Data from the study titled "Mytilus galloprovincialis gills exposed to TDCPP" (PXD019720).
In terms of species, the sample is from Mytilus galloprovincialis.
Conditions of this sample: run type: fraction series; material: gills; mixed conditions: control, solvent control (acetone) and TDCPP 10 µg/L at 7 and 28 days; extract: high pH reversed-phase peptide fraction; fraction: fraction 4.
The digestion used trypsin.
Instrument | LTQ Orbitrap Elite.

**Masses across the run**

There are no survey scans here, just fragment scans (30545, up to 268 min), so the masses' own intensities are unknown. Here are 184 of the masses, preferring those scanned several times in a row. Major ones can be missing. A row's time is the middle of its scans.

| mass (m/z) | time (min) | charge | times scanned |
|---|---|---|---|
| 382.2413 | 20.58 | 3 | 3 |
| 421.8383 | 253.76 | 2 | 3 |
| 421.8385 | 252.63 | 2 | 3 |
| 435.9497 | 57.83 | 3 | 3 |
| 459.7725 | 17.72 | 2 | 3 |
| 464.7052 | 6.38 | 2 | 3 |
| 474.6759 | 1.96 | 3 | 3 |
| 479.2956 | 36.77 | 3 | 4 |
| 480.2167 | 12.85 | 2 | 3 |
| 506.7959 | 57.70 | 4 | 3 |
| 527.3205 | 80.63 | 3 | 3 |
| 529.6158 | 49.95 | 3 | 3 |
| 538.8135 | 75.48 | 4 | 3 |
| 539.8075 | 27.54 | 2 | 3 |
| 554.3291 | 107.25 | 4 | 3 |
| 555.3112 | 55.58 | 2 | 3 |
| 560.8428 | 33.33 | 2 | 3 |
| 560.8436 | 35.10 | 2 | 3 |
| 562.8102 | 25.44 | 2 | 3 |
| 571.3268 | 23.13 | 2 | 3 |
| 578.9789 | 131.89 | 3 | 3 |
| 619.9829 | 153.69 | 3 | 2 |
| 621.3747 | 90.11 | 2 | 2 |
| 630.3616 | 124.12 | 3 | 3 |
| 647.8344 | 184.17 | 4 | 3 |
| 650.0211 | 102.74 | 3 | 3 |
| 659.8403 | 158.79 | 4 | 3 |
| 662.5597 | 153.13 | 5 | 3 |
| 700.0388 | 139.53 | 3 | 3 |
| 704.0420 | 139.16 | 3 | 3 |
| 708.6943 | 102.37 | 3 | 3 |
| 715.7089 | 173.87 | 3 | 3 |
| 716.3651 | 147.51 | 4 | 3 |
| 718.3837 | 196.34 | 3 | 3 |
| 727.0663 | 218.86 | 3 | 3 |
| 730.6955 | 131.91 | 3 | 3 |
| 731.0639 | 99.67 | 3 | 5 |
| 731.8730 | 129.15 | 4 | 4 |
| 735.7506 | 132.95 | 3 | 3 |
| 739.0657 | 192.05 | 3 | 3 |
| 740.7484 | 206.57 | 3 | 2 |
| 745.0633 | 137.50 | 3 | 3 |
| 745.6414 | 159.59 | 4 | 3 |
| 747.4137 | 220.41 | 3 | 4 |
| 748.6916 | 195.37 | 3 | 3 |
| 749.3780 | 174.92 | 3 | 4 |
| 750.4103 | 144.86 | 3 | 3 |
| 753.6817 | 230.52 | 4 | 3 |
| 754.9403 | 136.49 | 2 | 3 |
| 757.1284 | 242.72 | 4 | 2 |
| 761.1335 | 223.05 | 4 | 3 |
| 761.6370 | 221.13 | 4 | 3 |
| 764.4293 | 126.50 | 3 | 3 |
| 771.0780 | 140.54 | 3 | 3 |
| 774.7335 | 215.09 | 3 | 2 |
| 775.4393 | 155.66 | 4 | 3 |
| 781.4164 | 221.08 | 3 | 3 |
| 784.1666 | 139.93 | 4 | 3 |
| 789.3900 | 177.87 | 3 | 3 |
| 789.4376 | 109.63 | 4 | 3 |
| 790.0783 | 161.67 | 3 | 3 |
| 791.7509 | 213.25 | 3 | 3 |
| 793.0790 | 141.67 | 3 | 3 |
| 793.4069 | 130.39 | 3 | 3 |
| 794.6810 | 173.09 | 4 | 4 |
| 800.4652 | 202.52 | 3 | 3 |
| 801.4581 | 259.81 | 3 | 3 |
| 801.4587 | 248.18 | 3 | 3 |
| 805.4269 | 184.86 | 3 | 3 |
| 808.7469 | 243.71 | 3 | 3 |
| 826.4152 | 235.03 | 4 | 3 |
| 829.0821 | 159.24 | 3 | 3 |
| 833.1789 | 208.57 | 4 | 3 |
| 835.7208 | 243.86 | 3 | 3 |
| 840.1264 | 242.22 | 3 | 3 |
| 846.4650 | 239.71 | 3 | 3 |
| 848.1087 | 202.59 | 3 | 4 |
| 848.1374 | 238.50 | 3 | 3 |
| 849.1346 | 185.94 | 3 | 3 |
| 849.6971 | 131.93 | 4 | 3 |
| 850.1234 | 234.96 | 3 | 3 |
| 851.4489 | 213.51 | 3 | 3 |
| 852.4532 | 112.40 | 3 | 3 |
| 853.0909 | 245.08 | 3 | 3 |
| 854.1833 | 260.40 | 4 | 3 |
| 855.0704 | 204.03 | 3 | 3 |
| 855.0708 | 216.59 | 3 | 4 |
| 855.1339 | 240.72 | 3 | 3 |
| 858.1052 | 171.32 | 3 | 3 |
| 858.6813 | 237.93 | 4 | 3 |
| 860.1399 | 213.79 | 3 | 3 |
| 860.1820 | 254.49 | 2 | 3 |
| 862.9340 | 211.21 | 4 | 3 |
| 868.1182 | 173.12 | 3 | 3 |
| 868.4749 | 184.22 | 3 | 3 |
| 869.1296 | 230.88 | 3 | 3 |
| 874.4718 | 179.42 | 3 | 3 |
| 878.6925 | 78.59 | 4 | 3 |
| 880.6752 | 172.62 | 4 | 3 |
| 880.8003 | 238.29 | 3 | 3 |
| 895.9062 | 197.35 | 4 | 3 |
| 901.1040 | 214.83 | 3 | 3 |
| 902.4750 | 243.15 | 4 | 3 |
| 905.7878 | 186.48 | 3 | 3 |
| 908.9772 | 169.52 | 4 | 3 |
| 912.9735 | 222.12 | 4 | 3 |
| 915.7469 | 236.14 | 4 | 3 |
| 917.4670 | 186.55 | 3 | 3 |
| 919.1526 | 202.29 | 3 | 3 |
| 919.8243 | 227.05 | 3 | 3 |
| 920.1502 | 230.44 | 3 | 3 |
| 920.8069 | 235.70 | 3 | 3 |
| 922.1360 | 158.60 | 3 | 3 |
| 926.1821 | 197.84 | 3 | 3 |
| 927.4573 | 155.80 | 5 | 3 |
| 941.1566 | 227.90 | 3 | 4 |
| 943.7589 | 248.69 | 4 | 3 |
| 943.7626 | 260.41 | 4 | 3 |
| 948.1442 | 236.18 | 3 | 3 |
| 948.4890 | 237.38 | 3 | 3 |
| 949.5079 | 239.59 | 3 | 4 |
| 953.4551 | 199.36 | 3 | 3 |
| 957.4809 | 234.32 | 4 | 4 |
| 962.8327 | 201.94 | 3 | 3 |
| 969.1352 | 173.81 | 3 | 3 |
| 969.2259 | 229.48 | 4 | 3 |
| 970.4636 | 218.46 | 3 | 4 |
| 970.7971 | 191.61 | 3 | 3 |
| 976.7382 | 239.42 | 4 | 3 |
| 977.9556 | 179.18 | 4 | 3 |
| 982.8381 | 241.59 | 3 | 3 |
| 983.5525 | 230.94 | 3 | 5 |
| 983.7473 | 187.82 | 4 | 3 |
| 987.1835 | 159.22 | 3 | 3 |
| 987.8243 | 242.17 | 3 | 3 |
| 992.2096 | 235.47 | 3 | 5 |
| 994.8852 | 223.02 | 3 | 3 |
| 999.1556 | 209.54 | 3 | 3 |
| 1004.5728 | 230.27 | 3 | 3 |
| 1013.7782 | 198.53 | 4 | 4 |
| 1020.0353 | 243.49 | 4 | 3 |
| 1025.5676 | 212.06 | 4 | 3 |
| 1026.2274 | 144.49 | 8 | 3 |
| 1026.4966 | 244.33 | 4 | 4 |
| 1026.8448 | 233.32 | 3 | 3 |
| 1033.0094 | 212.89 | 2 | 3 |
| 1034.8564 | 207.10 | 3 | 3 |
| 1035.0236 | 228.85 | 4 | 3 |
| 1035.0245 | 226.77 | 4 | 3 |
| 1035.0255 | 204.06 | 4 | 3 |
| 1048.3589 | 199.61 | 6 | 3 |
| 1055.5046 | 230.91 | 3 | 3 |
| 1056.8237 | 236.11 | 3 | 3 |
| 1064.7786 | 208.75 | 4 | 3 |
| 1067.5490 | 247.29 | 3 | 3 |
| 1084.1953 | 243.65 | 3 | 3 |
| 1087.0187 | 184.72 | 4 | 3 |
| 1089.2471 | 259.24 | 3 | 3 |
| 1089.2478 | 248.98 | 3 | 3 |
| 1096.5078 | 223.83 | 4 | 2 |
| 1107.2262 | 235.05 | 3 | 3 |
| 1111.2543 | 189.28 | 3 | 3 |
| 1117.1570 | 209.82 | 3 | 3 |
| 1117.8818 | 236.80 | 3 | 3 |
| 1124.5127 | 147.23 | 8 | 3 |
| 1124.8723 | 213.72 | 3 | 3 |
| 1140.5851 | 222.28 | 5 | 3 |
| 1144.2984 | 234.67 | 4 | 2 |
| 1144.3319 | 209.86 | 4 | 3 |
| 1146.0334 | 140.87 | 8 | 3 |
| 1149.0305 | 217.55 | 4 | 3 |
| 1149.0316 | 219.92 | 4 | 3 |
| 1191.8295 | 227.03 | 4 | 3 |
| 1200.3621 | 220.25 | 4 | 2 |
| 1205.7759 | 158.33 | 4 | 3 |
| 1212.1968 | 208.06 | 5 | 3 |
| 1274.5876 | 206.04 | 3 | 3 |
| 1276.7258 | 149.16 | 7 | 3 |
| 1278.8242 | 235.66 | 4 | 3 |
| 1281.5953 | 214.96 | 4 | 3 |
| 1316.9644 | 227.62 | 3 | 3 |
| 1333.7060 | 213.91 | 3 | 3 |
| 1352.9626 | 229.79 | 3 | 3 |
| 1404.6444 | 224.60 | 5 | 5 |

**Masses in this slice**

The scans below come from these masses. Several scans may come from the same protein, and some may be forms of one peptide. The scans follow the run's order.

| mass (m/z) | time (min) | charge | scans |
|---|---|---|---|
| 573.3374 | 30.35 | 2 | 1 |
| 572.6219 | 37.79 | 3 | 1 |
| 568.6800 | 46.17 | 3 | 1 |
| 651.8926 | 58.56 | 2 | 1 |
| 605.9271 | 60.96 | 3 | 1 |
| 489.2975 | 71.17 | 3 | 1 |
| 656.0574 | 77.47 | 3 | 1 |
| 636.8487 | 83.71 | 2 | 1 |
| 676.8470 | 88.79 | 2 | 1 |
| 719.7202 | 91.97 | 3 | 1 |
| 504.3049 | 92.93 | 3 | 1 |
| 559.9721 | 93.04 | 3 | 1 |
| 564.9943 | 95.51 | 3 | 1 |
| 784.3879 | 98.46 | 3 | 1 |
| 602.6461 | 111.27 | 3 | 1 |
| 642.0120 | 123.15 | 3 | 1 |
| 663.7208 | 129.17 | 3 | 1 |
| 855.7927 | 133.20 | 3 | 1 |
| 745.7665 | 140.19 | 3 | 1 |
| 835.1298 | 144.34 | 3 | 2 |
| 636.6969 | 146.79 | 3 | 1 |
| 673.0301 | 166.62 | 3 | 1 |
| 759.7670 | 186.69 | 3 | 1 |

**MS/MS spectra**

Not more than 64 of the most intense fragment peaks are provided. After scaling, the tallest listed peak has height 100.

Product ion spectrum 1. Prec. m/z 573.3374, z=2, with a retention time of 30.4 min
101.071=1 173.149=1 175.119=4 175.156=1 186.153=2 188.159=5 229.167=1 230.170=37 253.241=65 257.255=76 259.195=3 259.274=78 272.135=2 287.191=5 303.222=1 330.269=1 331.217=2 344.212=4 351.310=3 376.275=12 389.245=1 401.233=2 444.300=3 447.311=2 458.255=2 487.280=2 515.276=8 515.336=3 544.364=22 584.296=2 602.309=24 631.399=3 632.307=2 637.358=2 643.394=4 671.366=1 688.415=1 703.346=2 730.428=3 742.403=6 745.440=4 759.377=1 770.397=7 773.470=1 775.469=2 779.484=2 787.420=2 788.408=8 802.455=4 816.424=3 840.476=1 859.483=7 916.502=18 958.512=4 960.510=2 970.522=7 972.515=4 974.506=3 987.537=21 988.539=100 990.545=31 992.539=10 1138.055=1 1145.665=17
Matches: unassigned

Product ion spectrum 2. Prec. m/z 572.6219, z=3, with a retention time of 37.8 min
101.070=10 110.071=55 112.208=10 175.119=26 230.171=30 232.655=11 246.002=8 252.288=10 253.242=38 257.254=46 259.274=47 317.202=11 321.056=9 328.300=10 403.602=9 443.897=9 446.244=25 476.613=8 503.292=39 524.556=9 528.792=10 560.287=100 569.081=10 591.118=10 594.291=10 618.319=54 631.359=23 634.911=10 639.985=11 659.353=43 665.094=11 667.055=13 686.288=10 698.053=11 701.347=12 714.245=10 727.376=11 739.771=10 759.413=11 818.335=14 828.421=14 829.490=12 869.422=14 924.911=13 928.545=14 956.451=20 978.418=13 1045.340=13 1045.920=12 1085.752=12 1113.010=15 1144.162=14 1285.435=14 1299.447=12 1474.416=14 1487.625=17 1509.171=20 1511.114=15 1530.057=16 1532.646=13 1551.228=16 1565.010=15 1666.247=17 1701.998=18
Matches:
1) (+229.16)-SENVTSNHDSLQR, very high, 99%
From: Sulfhydryl light chain (MGAL_10B030682, A0A8B6HRK0)
Identified fragments: 101.070 [immonium Q], 110.071 [immonium H], 175.119 [y1], 230.171 [intact tag], 317.202 [b1], 446.244 [b2], 503.292 [y4], 560.287 [b3], 618.319 [y5], 631.359 [a4], 659.353 [b4], 869.422 [y7], 956.451 [y8]

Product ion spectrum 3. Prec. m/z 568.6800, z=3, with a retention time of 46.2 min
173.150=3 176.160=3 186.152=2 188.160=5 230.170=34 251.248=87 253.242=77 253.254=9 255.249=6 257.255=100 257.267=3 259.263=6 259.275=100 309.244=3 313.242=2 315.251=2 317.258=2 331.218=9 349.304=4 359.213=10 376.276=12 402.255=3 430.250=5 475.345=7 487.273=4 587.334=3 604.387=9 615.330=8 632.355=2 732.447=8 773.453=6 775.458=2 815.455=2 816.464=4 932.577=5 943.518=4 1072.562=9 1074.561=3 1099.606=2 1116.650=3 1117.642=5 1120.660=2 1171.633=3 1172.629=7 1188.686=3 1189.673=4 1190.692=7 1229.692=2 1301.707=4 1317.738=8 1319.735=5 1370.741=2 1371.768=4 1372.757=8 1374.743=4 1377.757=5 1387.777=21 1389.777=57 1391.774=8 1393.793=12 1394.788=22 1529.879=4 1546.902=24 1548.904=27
Matches:
1) (+229.16)-EAGQK(+229.16)QEVK(+229.16), high, 90%
From: Small ribosomal subunit protein uS5 (MGAL_10B072750, A0A8B6HN22)
Identified fragments: 230.170 [intact tag], 331.218 [a1], 359.213 [b1], 376.276 [y1], 402.255 [a2], 430.250 [b2], 475.345 [y2], 487.273 [b3], 587.334 [a4], 604.387 [y3], 615.330 [b4], 732.447 [y4], 1229.692 [b7]

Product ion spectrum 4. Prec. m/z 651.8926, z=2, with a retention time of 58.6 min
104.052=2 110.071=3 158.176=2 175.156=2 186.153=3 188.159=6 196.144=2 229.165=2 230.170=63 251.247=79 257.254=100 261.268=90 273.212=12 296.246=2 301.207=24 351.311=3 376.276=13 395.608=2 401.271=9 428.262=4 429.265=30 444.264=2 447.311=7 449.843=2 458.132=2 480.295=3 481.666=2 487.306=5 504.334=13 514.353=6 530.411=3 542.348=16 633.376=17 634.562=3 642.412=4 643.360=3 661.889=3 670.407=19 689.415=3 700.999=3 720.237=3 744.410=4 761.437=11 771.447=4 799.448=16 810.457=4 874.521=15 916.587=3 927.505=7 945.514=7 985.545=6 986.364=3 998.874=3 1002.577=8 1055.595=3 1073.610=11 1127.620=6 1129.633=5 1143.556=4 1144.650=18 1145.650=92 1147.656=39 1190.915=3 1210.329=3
Matches:
1) (+229.16)-AQLQEQK(+229.16), very high, 99%
From: Dystonin (MGAL_10B005240, A0A8B6H9N8)
Identified fragments: 230.170 [intact tag], 273.212 [a1], 301.207 [b1], 376.276 [y1], 401.271 [a2], 429.265 [b2], 487.306 [y2-NH3], 504.334 [y2], 514.353 [a3], 542.348 [b3], 633.376 [y3], 642.412 [a4], 670.407 [b4], 744.410 [y4-NH3], 761.437 [y4], 799.448 [b5], 874.521 [y5], 927.505 [b6], 985.545 [y6-NH3], 1002.577 [y6]

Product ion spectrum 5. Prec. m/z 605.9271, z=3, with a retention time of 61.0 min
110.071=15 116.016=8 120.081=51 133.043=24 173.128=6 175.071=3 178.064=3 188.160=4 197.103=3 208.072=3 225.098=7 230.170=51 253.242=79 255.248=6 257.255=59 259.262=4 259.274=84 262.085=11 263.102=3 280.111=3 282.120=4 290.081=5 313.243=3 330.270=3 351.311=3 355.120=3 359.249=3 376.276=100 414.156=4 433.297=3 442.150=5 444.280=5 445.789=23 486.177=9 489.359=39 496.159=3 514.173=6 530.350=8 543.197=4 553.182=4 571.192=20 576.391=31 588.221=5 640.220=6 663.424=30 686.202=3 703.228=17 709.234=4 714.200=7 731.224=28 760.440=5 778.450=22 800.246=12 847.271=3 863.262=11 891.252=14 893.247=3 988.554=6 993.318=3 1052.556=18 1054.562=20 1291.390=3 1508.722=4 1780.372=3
Matches:
1) C(+57.02)ESHGC(+57.02)C(+57.02)FDSSIK(+229.16), very high, 99%
From: P-type domain-containing protein (MGAL_10B026390, A0A8B6FNS5)
Identified fragments: 110.071 [immonium H], 120.081 [immonium F], 133.043 [a1], 175.071 [int SS], 197.103 [int SH-CO], 225.098 [int SH], 230.170 [intact tag], 262.085 [a2], 263.102 [int FD], 282.120 [int SHG], 290.081 [b2], 355.120 [int HGC(+57.02)], 359.249 [y1-NH3], 376.276 [y1], 442.150 [int SHGC(+57.02)], 486.177 [a4], 489.359 [y2], 496.159 [b4-H2O], 514.173 [b4], 543.197 [a5], 553.182 [b5-H2O], 571.192 [b5], 576.391 [y3], 663.424 [y4], 703.228 [a6], 731.224 [b6], 760.440 [y5-H2O], 778.450 [y5], 863.262 [a7], 891.252 [b7]

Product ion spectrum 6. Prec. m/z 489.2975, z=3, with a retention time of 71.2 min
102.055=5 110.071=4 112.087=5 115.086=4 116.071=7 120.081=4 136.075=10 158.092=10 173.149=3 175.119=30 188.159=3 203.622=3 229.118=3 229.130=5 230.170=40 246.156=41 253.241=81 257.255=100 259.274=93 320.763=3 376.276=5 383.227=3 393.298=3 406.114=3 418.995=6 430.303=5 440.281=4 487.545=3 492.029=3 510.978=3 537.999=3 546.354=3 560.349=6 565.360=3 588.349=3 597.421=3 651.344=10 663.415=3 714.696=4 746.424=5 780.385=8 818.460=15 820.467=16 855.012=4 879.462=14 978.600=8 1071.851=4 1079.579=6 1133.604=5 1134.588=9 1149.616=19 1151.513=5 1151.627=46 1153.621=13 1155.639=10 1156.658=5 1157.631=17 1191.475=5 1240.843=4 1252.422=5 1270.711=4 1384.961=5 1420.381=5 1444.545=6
Matches:
1) (+229.16)-K(+229.16)VEYIEAR, very high, 99%
From: Chromosome 3 open reading frame 10 (MGAL_10B031726, A0A8B6HPJ8)
Identified fragments: 102.055 [immonium E], 112.087 [immonium R-NH3], 136.075 [immonium Y], 158.092 [y1-NH3], 175.119 [y1], 229.130 [y2-NH3], 230.170 [intact tag], 246.156 [y2], 651.344 [y5], 780.385 [y6], 879.462 [y7], 978.600 [b4]

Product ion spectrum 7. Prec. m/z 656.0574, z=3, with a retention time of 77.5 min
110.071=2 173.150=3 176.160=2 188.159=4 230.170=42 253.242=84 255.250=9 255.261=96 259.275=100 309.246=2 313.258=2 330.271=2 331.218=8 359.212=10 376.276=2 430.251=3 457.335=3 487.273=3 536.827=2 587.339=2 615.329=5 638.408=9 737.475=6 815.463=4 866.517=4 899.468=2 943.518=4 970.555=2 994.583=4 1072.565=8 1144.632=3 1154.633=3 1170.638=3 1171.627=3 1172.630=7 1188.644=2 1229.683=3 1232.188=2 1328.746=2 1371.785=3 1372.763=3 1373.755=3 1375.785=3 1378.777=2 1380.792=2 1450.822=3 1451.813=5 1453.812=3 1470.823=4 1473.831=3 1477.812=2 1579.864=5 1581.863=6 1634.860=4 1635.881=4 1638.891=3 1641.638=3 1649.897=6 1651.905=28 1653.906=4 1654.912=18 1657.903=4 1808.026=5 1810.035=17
Relative to scan 3, the neutral mass is about 262.13 Da heavier. The peaks in common include that scan's b1, b2, b3, b4 and b7. Shifted by that mass: scan 3's y1 to 638.408 (y3 here), y2 to 737.475 (y4 here), y3 to 866.517 (y5 here), y4 to 994.583 (y6 here).
Matches:
1) (+229.16)-EAGQK(+229.16)QEVK(+229.16)VY, high, 90%
From: Small ribosomal subunit protein uS5 (MGAL_10B072750, A0A8B6HN22)
Identified fragments: 230.170 [intact tag], 331.218 [a1], 359.212 [b1], 430.251 [b2], 487.273 [b3], 587.339 [a4], 615.329 [b4], 638.408 [y3], 737.475 [y4], 866.517 [y5], 994.583 [y6], 1229.683 [b7], 1328.746 [b8]

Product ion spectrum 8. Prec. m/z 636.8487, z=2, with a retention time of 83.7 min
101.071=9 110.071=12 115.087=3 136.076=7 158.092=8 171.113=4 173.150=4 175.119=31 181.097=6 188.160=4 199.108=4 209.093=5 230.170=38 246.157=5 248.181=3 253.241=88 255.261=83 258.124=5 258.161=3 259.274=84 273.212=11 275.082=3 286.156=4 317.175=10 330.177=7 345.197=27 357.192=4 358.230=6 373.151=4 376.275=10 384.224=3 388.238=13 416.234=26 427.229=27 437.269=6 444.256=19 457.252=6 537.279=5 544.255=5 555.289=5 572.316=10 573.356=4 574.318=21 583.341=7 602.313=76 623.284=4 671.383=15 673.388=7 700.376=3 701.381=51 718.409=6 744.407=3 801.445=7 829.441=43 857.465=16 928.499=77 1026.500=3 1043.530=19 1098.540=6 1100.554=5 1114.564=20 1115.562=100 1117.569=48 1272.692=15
Matches:
1) (+229.16)-DAWVQPTAR, very high, 99%
From: Uncharacterized protein (MGAL_10B021404, A0A8B6H4Z9)
Identified fragments: 101.071 [immonium Q], 158.092 [y1-NH3], 171.113 [int PT-CO], 175.119 [y1], 181.097 [int PT-H2O], 199.108 [int PT], 230.170 [intact tag], 246.157 [y2], 258.124 [int AW], 258.161 [int WV-CO], 286.156 [int WV], 330.177 [y3-NH3], 345.197 [b1], 357.192 [int AWV], 388.238 [a2], 416.234 [b2], 427.229 [y4-NH3], 444.256 [y4], 555.289 [y5-NH3], 572.316 [y5], 574.318 [a3], 602.313 [b3], 671.383 [y6], 673.388 [a4], 701.381 [b4], 801.445 [a5], 829.441 [b5], 857.465 [y7], 928.499 [y8], 1272.692 [precursor]

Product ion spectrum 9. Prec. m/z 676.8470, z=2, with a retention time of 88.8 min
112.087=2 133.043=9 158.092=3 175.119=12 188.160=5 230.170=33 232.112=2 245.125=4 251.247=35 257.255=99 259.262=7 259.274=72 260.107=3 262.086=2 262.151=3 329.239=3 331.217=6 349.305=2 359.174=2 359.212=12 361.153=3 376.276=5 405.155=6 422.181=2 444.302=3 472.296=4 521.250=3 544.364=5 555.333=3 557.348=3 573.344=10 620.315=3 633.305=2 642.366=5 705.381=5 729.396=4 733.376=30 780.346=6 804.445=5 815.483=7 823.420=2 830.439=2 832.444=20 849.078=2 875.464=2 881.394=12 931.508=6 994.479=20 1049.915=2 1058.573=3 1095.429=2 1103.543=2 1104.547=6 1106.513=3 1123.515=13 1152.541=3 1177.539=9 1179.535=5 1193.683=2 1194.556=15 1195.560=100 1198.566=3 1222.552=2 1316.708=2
Matches:
1) (+229.16)-ELTC(+57.02)VVC(+57.02)SR, very high, 99%
From: Short-chain collagen C4-like (MGAL_10B071522, A0A8B6FWC5)
Identified fragments: 112.087 [immonium R-NH3], 133.043 [immonium C(cam)], 158.092 [y1-NH3], 175.119 [y1], 230.170 [intact tag], 245.125 [y2-NH3], 262.151 [y2], 331.217 [a1], 359.174 [int C(+57.02)VV], 359.212 [b1], 361.153 [int TC(+57.02)V], 405.155 [y3-NH3], 422.181 [y3], 444.302 [a2], 472.296 [b2], 521.250 [y4], 555.333 [b3-H2O], 573.344 [b3], 620.315 [y5], 705.381 [a4], 733.376 [b4], 780.346 [y6], 804.445 [a5], 832.444 [b5], 881.394 [y7], 931.508 [b6], 994.479 [y8]

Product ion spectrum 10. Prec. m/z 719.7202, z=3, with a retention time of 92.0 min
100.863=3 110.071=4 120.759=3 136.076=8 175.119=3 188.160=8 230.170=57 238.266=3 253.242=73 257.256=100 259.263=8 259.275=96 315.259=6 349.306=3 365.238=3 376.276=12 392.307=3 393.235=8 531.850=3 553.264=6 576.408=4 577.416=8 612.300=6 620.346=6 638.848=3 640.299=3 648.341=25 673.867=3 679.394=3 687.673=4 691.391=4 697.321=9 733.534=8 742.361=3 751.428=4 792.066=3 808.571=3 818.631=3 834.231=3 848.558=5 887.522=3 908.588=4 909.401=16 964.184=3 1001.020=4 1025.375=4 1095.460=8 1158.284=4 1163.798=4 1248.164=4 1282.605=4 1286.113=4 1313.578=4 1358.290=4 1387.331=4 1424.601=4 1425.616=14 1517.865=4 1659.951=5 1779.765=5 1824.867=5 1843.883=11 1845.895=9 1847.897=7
Matches:
1) (+229.16)-YC(+57.02)SGPDADTLDK(+229.16)K(+229.16), very high, 99%
From: Dystonin (MGAL_10B005240, A0A8B6H9N8)
Identified fragments: 136.076 [immonium Y], 230.170 [intact tag], 365.238 [a1], 376.276 [y1], 393.235 [b1], 531.850 [y5^2], 553.264 [b2], 612.300 [a3], 640.299 [b3], 697.321 [b4], 733.534 [y2], 848.558 [y3], 909.401 [b6], 1095.460 [b8], 1424.601 [b11], 1517.865 [y10]

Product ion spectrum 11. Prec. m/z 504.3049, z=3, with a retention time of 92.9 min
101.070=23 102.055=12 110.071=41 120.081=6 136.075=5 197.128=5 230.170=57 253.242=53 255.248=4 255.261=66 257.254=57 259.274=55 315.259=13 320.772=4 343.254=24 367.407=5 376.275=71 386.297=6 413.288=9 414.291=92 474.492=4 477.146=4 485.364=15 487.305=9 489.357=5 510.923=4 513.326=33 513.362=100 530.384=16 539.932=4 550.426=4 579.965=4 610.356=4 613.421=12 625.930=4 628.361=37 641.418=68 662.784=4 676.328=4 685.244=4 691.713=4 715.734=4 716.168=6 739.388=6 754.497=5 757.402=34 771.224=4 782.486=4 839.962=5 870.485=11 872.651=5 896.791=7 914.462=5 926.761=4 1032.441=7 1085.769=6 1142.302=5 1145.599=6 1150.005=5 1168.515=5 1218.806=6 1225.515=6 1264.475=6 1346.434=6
Matches:
1) (+229.16)-IAVQIEDHK(+229.16), very high, 99%
From: Dystonin (MGAL_10B005240, A0A8B6H9N8)
Identified fragments: 101.070 [immonium Q], 102.055 [immonium E], 110.071 [immonium H], 230.170 [intact tag], 315.259 [a1], 343.254 [b1], 376.275 [y1], 386.297 [a2], 414.291 [b2], 485.364 [a3], 513.362 [b3], 610.356 [y3-H2O], 613.421 [a4], 628.361 [y3], 641.418 [b4], 739.388 [y4-H2O], 754.497 [b5], 757.402 [y4], 870.485 [y5]

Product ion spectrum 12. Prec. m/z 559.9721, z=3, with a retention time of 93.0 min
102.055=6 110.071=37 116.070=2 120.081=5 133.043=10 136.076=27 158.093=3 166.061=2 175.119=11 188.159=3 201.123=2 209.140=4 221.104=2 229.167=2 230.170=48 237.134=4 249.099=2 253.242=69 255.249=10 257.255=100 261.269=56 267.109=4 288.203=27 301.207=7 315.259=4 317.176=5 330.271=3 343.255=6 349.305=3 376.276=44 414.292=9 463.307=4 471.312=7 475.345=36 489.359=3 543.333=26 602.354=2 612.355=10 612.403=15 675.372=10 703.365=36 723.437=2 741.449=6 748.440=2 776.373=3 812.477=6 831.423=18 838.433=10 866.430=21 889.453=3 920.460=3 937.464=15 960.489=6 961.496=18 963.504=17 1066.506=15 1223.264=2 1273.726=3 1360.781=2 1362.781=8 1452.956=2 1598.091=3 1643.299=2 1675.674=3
Matches:
1) (+229.16)-AIEC(+57.02)YAEHVK(+229.16), very high, 99%
From: Uncharacterized protein (MGAL_10B049184, A0A8B6DH49)
Identified fragments: 102.055 [immonium E], 110.071 [immonium H], 133.043 [immonium C(cam)], 136.076 [immonium Y], 230.170 [intact tag], 301.207 [b1], 376.276 [y1], 414.292 [b2], 475.345 [y2], 543.333 [b3], 612.403 [y3], 675.372 [a4], 703.365 [b4], 723.437 [y4-H2O], 741.449 [y4], 812.477 [y5], 838.433 [a5], 866.430 [b5], 937.464 [b6], 1066.506 [b7]

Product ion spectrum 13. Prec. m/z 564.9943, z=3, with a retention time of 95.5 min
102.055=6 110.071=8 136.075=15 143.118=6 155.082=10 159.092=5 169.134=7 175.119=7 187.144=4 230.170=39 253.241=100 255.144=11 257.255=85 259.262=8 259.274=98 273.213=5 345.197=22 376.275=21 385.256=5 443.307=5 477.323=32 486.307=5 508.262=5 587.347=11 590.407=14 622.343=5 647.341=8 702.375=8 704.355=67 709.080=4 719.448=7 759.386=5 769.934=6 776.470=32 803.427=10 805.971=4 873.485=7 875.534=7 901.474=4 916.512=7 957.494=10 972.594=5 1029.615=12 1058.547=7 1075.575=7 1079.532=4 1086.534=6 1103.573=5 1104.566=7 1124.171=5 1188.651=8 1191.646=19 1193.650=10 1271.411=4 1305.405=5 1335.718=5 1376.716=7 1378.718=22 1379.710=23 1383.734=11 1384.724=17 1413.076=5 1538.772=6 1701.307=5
Matches:
1) (+229.16)-DYRGPVGELTK(+229.16), very high, 99%
From: Uncharacterized protein (MGAL_10B021404, A0A8B6H4Z9)
Identified fragments: 102.055 [immonium E], 136.075 [immonium Y], 230.170 [intact tag], 345.197 [b1], 376.275 [y1], 477.323 [y2], 508.262 [b2], 590.407 [y3], 647.341 [b3-NH3], 704.355 [b4-NH3], 719.448 [y4], 776.470 [y5], 875.534 [y6], 957.494 [b7-NH3], 972.594 [y7], 1029.615 [y8], 1075.575 [a8], 1086.534 [b8-NH3], 1103.573 [b8]

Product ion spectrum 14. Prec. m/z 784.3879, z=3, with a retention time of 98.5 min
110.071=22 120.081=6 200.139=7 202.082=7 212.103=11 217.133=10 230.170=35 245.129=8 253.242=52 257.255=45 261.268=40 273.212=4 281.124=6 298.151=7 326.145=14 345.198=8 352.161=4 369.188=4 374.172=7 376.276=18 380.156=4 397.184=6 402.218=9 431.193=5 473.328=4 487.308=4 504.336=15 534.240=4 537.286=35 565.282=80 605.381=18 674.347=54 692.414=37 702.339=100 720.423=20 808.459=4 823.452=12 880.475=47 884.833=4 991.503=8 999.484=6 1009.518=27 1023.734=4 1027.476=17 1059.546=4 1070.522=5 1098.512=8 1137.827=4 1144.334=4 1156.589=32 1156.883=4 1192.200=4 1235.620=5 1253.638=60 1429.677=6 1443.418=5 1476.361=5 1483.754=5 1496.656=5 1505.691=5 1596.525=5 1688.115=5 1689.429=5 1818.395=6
Matches:
1) (+229.16)-DGYHPNNAPFEGMSTQK(+229.16), very high, 99%
From: Uncharacterized protein (MGAL_10B021404, A0A8B6H4Z9)
Identified fragments: 110.071 [immonium H], 120.081 [immonium F], 212.103 [int PN], 217.133 [int PF-CO], 230.170 [intact tag], 245.129 [int PF], 326.145 [int PNN], 345.198 [b1], 374.172 [int PFE], 376.276 [y1], 397.184 [int PNNA], 402.218 [b2], 431.193 [int PFEG], 487.308 [y2-NH3], 504.336 [y2], 537.286 [a3], 565.282 [b3], 605.381 [y3], 674.347 [a4], 692.414 [y4], 702.339 [b4], 823.452 [y5], 880.475 [y6], 991.503 [y7-H2O], 999.484 [a7], 1009.518 [y7], 1027.476 [b7], 1070.522 [a8], 1098.512 [b8], 1156.589 [y8], 1235.620 [y9-H2O], 1253.638 [y9]

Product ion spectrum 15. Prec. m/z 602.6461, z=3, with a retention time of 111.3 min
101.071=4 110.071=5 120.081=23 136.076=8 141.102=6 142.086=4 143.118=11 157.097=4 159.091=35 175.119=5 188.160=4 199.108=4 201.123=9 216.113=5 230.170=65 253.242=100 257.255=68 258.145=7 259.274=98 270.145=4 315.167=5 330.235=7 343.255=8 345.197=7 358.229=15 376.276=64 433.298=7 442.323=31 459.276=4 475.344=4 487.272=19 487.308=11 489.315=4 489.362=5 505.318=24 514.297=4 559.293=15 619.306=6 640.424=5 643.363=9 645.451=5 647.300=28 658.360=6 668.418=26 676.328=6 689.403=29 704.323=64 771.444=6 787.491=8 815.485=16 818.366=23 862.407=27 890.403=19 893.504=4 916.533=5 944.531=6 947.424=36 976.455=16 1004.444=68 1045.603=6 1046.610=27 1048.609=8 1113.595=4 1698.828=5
Matches:
1) (+229.16)-QEC(+57.02)GWGGISPEK(+229.16), very high, 99%
From: P-type domain-containing protein (MGAL_10B026390, A0A8B6FNS5)
Identified fragments: 101.071 [immonium Q], 159.091 [immonium W], 230.170 [intact tag], 258.145 [int GIS], 315.167 [int GGIS], 330.235 [a1], 358.229 [b1], 376.276 [y1], 459.276 [a2], 487.272 [b2], 487.308 [y2-H2O], 505.318 [y2], 619.306 [a3], 647.300 [b3], 676.328 [a4], 689.403 [y4], 704.323 [b4], 862.407 [a5], 890.403 [b5], 916.533 [y7], 947.424 [b6], 976.455 [a7], 1004.444 [b7]

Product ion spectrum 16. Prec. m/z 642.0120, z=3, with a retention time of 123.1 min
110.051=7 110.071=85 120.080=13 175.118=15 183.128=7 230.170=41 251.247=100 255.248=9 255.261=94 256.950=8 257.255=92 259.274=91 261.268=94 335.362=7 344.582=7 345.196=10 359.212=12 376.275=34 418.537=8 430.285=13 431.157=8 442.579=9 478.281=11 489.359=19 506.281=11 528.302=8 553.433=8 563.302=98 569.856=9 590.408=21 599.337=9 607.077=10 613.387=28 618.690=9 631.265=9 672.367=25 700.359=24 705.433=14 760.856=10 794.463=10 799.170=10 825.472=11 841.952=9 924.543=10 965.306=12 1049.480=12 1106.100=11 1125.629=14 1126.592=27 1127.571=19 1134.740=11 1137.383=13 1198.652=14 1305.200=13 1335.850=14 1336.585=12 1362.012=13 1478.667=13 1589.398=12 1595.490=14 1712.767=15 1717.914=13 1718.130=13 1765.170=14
Matches:
1) (+229.16)-EFGHVGTDFDTIK(+229.16), very high, 99%
From: Dystonin (MGAL_10B005240, A0A8B6H9N8)
Identified fragments: 110.071 [immonium H], 120.080 [immonium F], 230.170 [intact tag], 359.212 [b1], 376.275 [y1], 478.281 [a2], 489.359 [y2], 506.281 [b2], 563.302 [b3], 590.408 [y3], 672.367 [y10-H2O^2], 700.359 [b4], 705.433 [y4]

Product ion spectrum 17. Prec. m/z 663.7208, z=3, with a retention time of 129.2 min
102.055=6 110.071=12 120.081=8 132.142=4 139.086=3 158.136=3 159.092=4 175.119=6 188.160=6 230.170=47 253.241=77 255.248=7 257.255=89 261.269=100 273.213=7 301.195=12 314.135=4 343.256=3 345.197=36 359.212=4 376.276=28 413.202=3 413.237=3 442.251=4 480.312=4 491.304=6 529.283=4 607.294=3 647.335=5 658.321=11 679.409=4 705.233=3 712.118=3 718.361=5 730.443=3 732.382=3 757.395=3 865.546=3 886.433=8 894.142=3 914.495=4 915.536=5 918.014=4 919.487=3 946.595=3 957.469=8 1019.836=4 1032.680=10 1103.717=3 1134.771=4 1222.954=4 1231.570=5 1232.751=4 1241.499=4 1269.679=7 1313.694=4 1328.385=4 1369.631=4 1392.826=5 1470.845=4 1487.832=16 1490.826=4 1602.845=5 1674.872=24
Matches:
1) (+229.16)-DPSEVEAALK(+229.16)DK(+229.16), very high, 99%
From: Nucleolin (MGAL_10B047439, A0A8B6EPX2)
Identified fragments: 102.055 [immonium E], 230.170 [intact tag], 345.197 [b1], 376.276 [y1], 442.251 [b2], 491.304 [y2], 529.283 [b3], 658.321 [b4], 757.395 [b5], 886.433 [b6], 957.469 [b7], 1032.680 [y5], 1103.717 [y6], 1232.751 [y7]

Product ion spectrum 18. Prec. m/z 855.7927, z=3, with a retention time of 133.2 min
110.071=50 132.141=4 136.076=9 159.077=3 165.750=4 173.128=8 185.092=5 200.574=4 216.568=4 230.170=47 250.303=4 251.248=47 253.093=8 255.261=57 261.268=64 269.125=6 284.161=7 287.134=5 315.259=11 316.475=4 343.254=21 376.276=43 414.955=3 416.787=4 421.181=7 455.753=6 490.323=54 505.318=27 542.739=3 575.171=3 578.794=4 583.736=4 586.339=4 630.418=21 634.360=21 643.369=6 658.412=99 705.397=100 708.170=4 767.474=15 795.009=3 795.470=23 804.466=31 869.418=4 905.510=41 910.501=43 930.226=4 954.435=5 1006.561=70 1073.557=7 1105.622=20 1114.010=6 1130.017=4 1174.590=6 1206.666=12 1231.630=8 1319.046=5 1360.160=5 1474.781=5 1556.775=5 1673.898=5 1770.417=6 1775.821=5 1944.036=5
Matches:
1) (+229.16)-LFPAHDYTGQTVTTVAEEK(+229.16), very high, 99%
From: Persulfide dioxygenase ETHE1, mitochondrial (MGAL_10B028563, A0A8B6D2Y8)
Identified fragments: 110.071 [immonium H], 136.076 [immonium Y], 159.077 [int TG], 230.170 [intact tag], 253.093 [int HD], 269.125 [int TGQ-H2O], 287.134 [int TGQ], 315.259 [a1], 343.254 [b1], 376.276 [y1], 421.181 [int PAHD], 455.753 [b6^2], 490.323 [b2], 505.318 [y2], 630.418 [a4], 634.360 [y3], 658.412 [b4], 705.397 [y4], 767.474 [a5], 795.470 [b5], 804.466 [y5], 905.510 [y6], 910.501 [b6], 1006.561 [y7], 1073.557 [b7], 1105.622 [y8], 1206.666 [y9], 1231.630 [b9], 1474.781 [y12-H2O]

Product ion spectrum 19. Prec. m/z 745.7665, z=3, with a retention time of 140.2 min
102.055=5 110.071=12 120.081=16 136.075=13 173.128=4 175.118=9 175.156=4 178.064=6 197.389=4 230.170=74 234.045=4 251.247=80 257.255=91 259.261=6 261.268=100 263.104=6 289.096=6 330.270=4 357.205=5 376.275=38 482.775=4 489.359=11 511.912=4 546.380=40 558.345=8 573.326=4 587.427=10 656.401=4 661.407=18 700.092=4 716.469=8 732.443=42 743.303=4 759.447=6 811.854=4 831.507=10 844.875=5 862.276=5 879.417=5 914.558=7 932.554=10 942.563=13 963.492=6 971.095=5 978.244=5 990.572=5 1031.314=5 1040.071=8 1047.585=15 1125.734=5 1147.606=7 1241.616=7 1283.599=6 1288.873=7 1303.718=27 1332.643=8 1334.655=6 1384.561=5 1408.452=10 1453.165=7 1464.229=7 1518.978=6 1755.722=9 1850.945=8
Matches:
1) (+229.16)-K(+229.16)EPEVFDTVADGLK(+229.16), very high, 99%
From: EH domain-containing protein 1 (MGAL_10B058689, A0A8B6F5B6)
Identified fragments: 102.055 [immonium E], 120.081 [immonium F], 230.170 [intact tag], 376.275 [y1], 489.359 [y2], 546.380 [y3], 587.427 [b1], 661.407 [y4], 716.469 [b2], 732.443 [y5], 831.507 [y6], 932.554 [y7], 942.563 [b4], 1047.585 [y8], 1303.718 [b7]

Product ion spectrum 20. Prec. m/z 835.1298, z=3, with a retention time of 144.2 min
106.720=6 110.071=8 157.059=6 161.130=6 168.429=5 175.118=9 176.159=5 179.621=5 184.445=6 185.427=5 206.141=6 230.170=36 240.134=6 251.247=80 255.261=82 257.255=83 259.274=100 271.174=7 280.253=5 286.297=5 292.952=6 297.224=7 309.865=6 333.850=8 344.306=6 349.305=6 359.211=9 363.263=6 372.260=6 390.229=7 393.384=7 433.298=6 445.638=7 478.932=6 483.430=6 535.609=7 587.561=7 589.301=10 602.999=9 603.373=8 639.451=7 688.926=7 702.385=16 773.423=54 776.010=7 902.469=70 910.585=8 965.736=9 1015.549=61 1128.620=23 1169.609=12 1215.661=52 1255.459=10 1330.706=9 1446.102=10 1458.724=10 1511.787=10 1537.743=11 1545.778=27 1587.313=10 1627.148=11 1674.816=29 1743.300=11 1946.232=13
Matches:
1) (+229.16)-EK(+229.16)IESQDSLLEALQQTGR, very high, 99%
From: Sulfhydryl light chain (MGAL_10B030682, A0A8B6HRK0)
Identified fragments: 175.118 [y1], 230.170 [intact tag], 359.211 [b1], 589.301 [y5], 702.385 [y6], 773.423 [y7], 902.469 [y8], 1015.549 [y9], 1215.661 [y11], 1545.778 [y14], 1674.816 [y15]

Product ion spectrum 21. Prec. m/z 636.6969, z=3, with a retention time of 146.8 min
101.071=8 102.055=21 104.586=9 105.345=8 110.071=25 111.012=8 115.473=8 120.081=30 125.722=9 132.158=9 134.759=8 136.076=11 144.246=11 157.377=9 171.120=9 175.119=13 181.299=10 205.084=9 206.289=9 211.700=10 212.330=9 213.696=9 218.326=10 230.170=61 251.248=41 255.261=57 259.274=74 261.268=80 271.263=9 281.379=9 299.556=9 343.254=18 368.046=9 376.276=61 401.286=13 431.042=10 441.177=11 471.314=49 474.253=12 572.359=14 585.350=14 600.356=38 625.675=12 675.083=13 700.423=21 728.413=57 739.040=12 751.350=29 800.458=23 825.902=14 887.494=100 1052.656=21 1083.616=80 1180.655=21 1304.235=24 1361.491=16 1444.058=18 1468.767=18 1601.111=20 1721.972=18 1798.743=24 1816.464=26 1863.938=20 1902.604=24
Matches:
1) (+229.16)-IQEQPPVSGNLDLLR, very high, 99%
From: Dystonin (MGAL_10B005240, A0A8B6H9N8)
Identified fragments: 101.071 [immonium Q], 102.055 [immonium E], 175.119 [y1], 230.170 [intact tag], 343.254 [b1], 401.286 [y3], 471.314 [b2], 572.359 [a3], 600.356 [b3], 700.423 [a4], 728.413 [b4], 800.458 [y7], 887.494 [y8], 1083.616 [y10]

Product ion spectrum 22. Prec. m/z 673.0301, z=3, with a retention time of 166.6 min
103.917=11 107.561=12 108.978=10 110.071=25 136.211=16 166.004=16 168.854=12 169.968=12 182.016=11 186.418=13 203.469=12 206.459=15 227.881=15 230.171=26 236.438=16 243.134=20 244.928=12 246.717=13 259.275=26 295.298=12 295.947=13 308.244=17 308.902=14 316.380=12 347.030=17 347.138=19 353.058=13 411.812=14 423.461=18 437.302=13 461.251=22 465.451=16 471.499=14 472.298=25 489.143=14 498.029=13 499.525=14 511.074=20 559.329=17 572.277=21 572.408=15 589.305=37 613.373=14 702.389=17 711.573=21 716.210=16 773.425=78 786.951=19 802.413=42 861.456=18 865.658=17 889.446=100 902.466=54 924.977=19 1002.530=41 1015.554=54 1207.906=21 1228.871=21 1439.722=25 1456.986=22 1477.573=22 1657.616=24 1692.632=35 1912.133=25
Compared with scan 20, the neutral mass is about 486.30 Da lighter. The peaks in common include scan 20's y5, y6, y7, y8 and y9.
Matches:
1) (+229.16)-IESQDSLLEALQQTGR, very high, 99%
From: Sulfhydryl light chain (MGAL_10B030682, A0A8B6HRK0)
Identified fragments: 230.171 [intact tag], 461.251 [y4], 472.298 [b2], 559.329 [b3], 572.277 [y5-NH3], 589.305 [y5], 702.389 [y6], 773.425 [y7], 802.413 [b5], 861.456 [a6], 889.446 [b6], 902.466 [y8], 1002.530 [b7], 1015.554 [y9]

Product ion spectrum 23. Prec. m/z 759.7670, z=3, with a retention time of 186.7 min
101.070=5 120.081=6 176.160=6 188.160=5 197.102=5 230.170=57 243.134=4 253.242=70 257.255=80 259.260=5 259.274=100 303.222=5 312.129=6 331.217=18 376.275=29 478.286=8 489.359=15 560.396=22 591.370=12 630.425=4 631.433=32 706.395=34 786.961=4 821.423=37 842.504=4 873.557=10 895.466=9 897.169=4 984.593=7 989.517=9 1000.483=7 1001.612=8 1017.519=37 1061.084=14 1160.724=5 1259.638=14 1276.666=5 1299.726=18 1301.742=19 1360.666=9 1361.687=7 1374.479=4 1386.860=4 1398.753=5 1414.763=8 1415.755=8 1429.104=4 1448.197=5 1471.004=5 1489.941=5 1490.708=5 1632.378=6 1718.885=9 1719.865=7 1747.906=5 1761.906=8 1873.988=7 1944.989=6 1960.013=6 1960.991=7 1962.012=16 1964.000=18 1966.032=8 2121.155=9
Matches:
1) (+229.16)-TFLDDGRIEQLEAALK(+229.16), very high, 99%
From: Tropomyosin (MGAL_10B038529, A0A8B6F9D9)
Identified fragments: 101.070 [immonium Q], 120.081 [immonium F], 230.170 [intact tag], 303.222 [a1], 331.217 [b1], 376.275 [y1], 478.286 [b2], 489.359 [y2], 560.396 [y3], 591.370 [b3], 631.433 [y4], 706.395 [b4], 821.423 [b5], 873.557 [y6], 984.593 [y7-NH3], 1001.612 [y7], 1017.519 [b7-NH3], 1259.638 [b9-NH3], 1276.666 [b9]

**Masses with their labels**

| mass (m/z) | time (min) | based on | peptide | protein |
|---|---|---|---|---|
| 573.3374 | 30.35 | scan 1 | unknown | - |
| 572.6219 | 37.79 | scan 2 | (+229.16)-SENVTSNHDSLQR | Sulfhydryl light chain (A0A8B6HRK0) |
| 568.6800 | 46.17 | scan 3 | (+229.16)-EAGQK(+229.16)QEVK(+229.16) | Small ribosomal subunit protein uS5 (A0A8B6HN22) |
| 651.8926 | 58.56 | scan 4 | (+229.16)-AQLQEQK(+229.16) | Dystonin (A0A8B6H9N8) |
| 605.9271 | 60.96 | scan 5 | C(+57.02)ESHGC(+57.02)C(+57.02)FDSSIK(+229.16) | P-type domain-containing protein (A0A8B6FNS5) |
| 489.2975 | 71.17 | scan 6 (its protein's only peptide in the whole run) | (+229.16)-K(+229.16)VEYIEAR | Chromosome 3 open reading frame 10 (A0A8B6HPJ8) (rests on one peptide) |
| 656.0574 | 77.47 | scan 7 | (+229.16)-EAGQK(+229.16)QEVK(+229.16)VY | Small ribosomal subunit protein uS5 (A0A8B6HN22) |
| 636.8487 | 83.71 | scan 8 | (+229.16)-DAWVQPTAR | Uncharacterized protein (A0A8B6H4Z9) |
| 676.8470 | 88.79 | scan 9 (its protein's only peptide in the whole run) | (+229.16)-ELTC(+57.02)VVC(+57.02)SR | Short-chain collagen C4-like (A0A8B6FWC5) (rests on one peptide) |
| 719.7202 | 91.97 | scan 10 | (+229.16)-YC(+57.02)SGPDADTLDK(+229.16)K(+229.16) | Dystonin (A0A8B6H9N8) |
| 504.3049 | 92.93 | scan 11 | (+229.16)-IAVQIEDHK(+229.16) | Dystonin (A0A8B6H9N8) |
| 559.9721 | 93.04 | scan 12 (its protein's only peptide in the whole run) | (+229.16)-AIEC(+57.02)YAEHVK(+229.16) | Uncharacterized protein (A0A8B6DH49) (rests on one peptide) |
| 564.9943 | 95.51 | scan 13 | (+229.16)-DYRGPVGELTK(+229.16) | Uncharacterized protein (A0A8B6H4Z9) |
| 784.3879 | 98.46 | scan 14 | (+229.16)-DGYHPNNAPFEGMSTQK(+229.16) | Uncharacterized protein (A0A8B6H4Z9) |
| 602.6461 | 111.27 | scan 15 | (+229.16)-QEC(+57.02)GWGGISPEK(+229.16) | P-type domain-containing protein (A0A8B6FNS5) |
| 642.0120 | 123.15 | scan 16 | (+229.16)-EFGHVGTDFDTIK(+229.16) | Dystonin (A0A8B6H9N8) |
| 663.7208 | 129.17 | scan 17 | (+229.16)-DPSEVEAALK(+229.16)DK(+229.16) | Nucleolin (A0A8B6EPX2) |
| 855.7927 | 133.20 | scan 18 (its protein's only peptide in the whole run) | (+229.16)-LFPAHDYTGQTVTTVAEEK(+229.16) | Persulfide dioxygenase ETHE1, mitochondrial (A0A8B6D2Y8) (rests on one peptide) |
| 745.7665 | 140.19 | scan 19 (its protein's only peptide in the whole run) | (+229.16)-K(+229.16)EPEVFDTVADGLK(+229.16) | EH domain-containing protein 1 (A0A8B6F5B6) (rests on one peptide) |
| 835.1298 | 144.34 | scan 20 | (+229.16)-EK(+229.16)IESQDSLLEALQQTGR | Sulfhydryl light chain (A0A8B6HRK0) |
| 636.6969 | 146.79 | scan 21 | (+229.16)-IQEQPPVSGNLDLLR | Dystonin (A0A8B6H9N8) |
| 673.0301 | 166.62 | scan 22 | (+229.16)-IESQDSLLEALQQTGR | Sulfhydryl light chain (A0A8B6HRK0) |
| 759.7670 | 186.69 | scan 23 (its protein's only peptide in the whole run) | (+229.16)-TFLDDGRIEQLEAALK(+229.16) | Tropomyosin (A0A8B6F9D9) (rests on one peptide) |

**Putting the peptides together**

- Scans 2, 20 and 22: 3 peptides of Sulfhydryl light chain (MGAL_10B030682, A0A8B6HRK0). These scans cover residues 33-50 and 752-764 of its 781 residues.
- Scans 3 and 7: 2 peptides of Small ribosomal subunit protein uS5 (MGAL_10B072750, A0A8B6HN22). These scans cover residues 324-334 of its 334 residues.
- Scans 4, 10, 11, 16 and 21: 5 peptides of Dystonin (MGAL_10B005240, A0A8B6H9N8). These scans cover residues 2783-2797, 3341-3347, 3482-3494, 4088-4100 and 4425-4433 of its 5335 residues.
- Scans 5 and 15: 2 peptides of P-type domain-containing protein (MGAL_10B026390, A0A8B6FNS5). These scans cover residues 30-54 of its 144 residues.
- Scans 8, 13 and 14: 3 peptides of Uncharacterized protein (MGAL_10B021404, A0A8B6H4Z9). These scans cover residues 154-162, 239-249 and 355-371 of its 449 residues.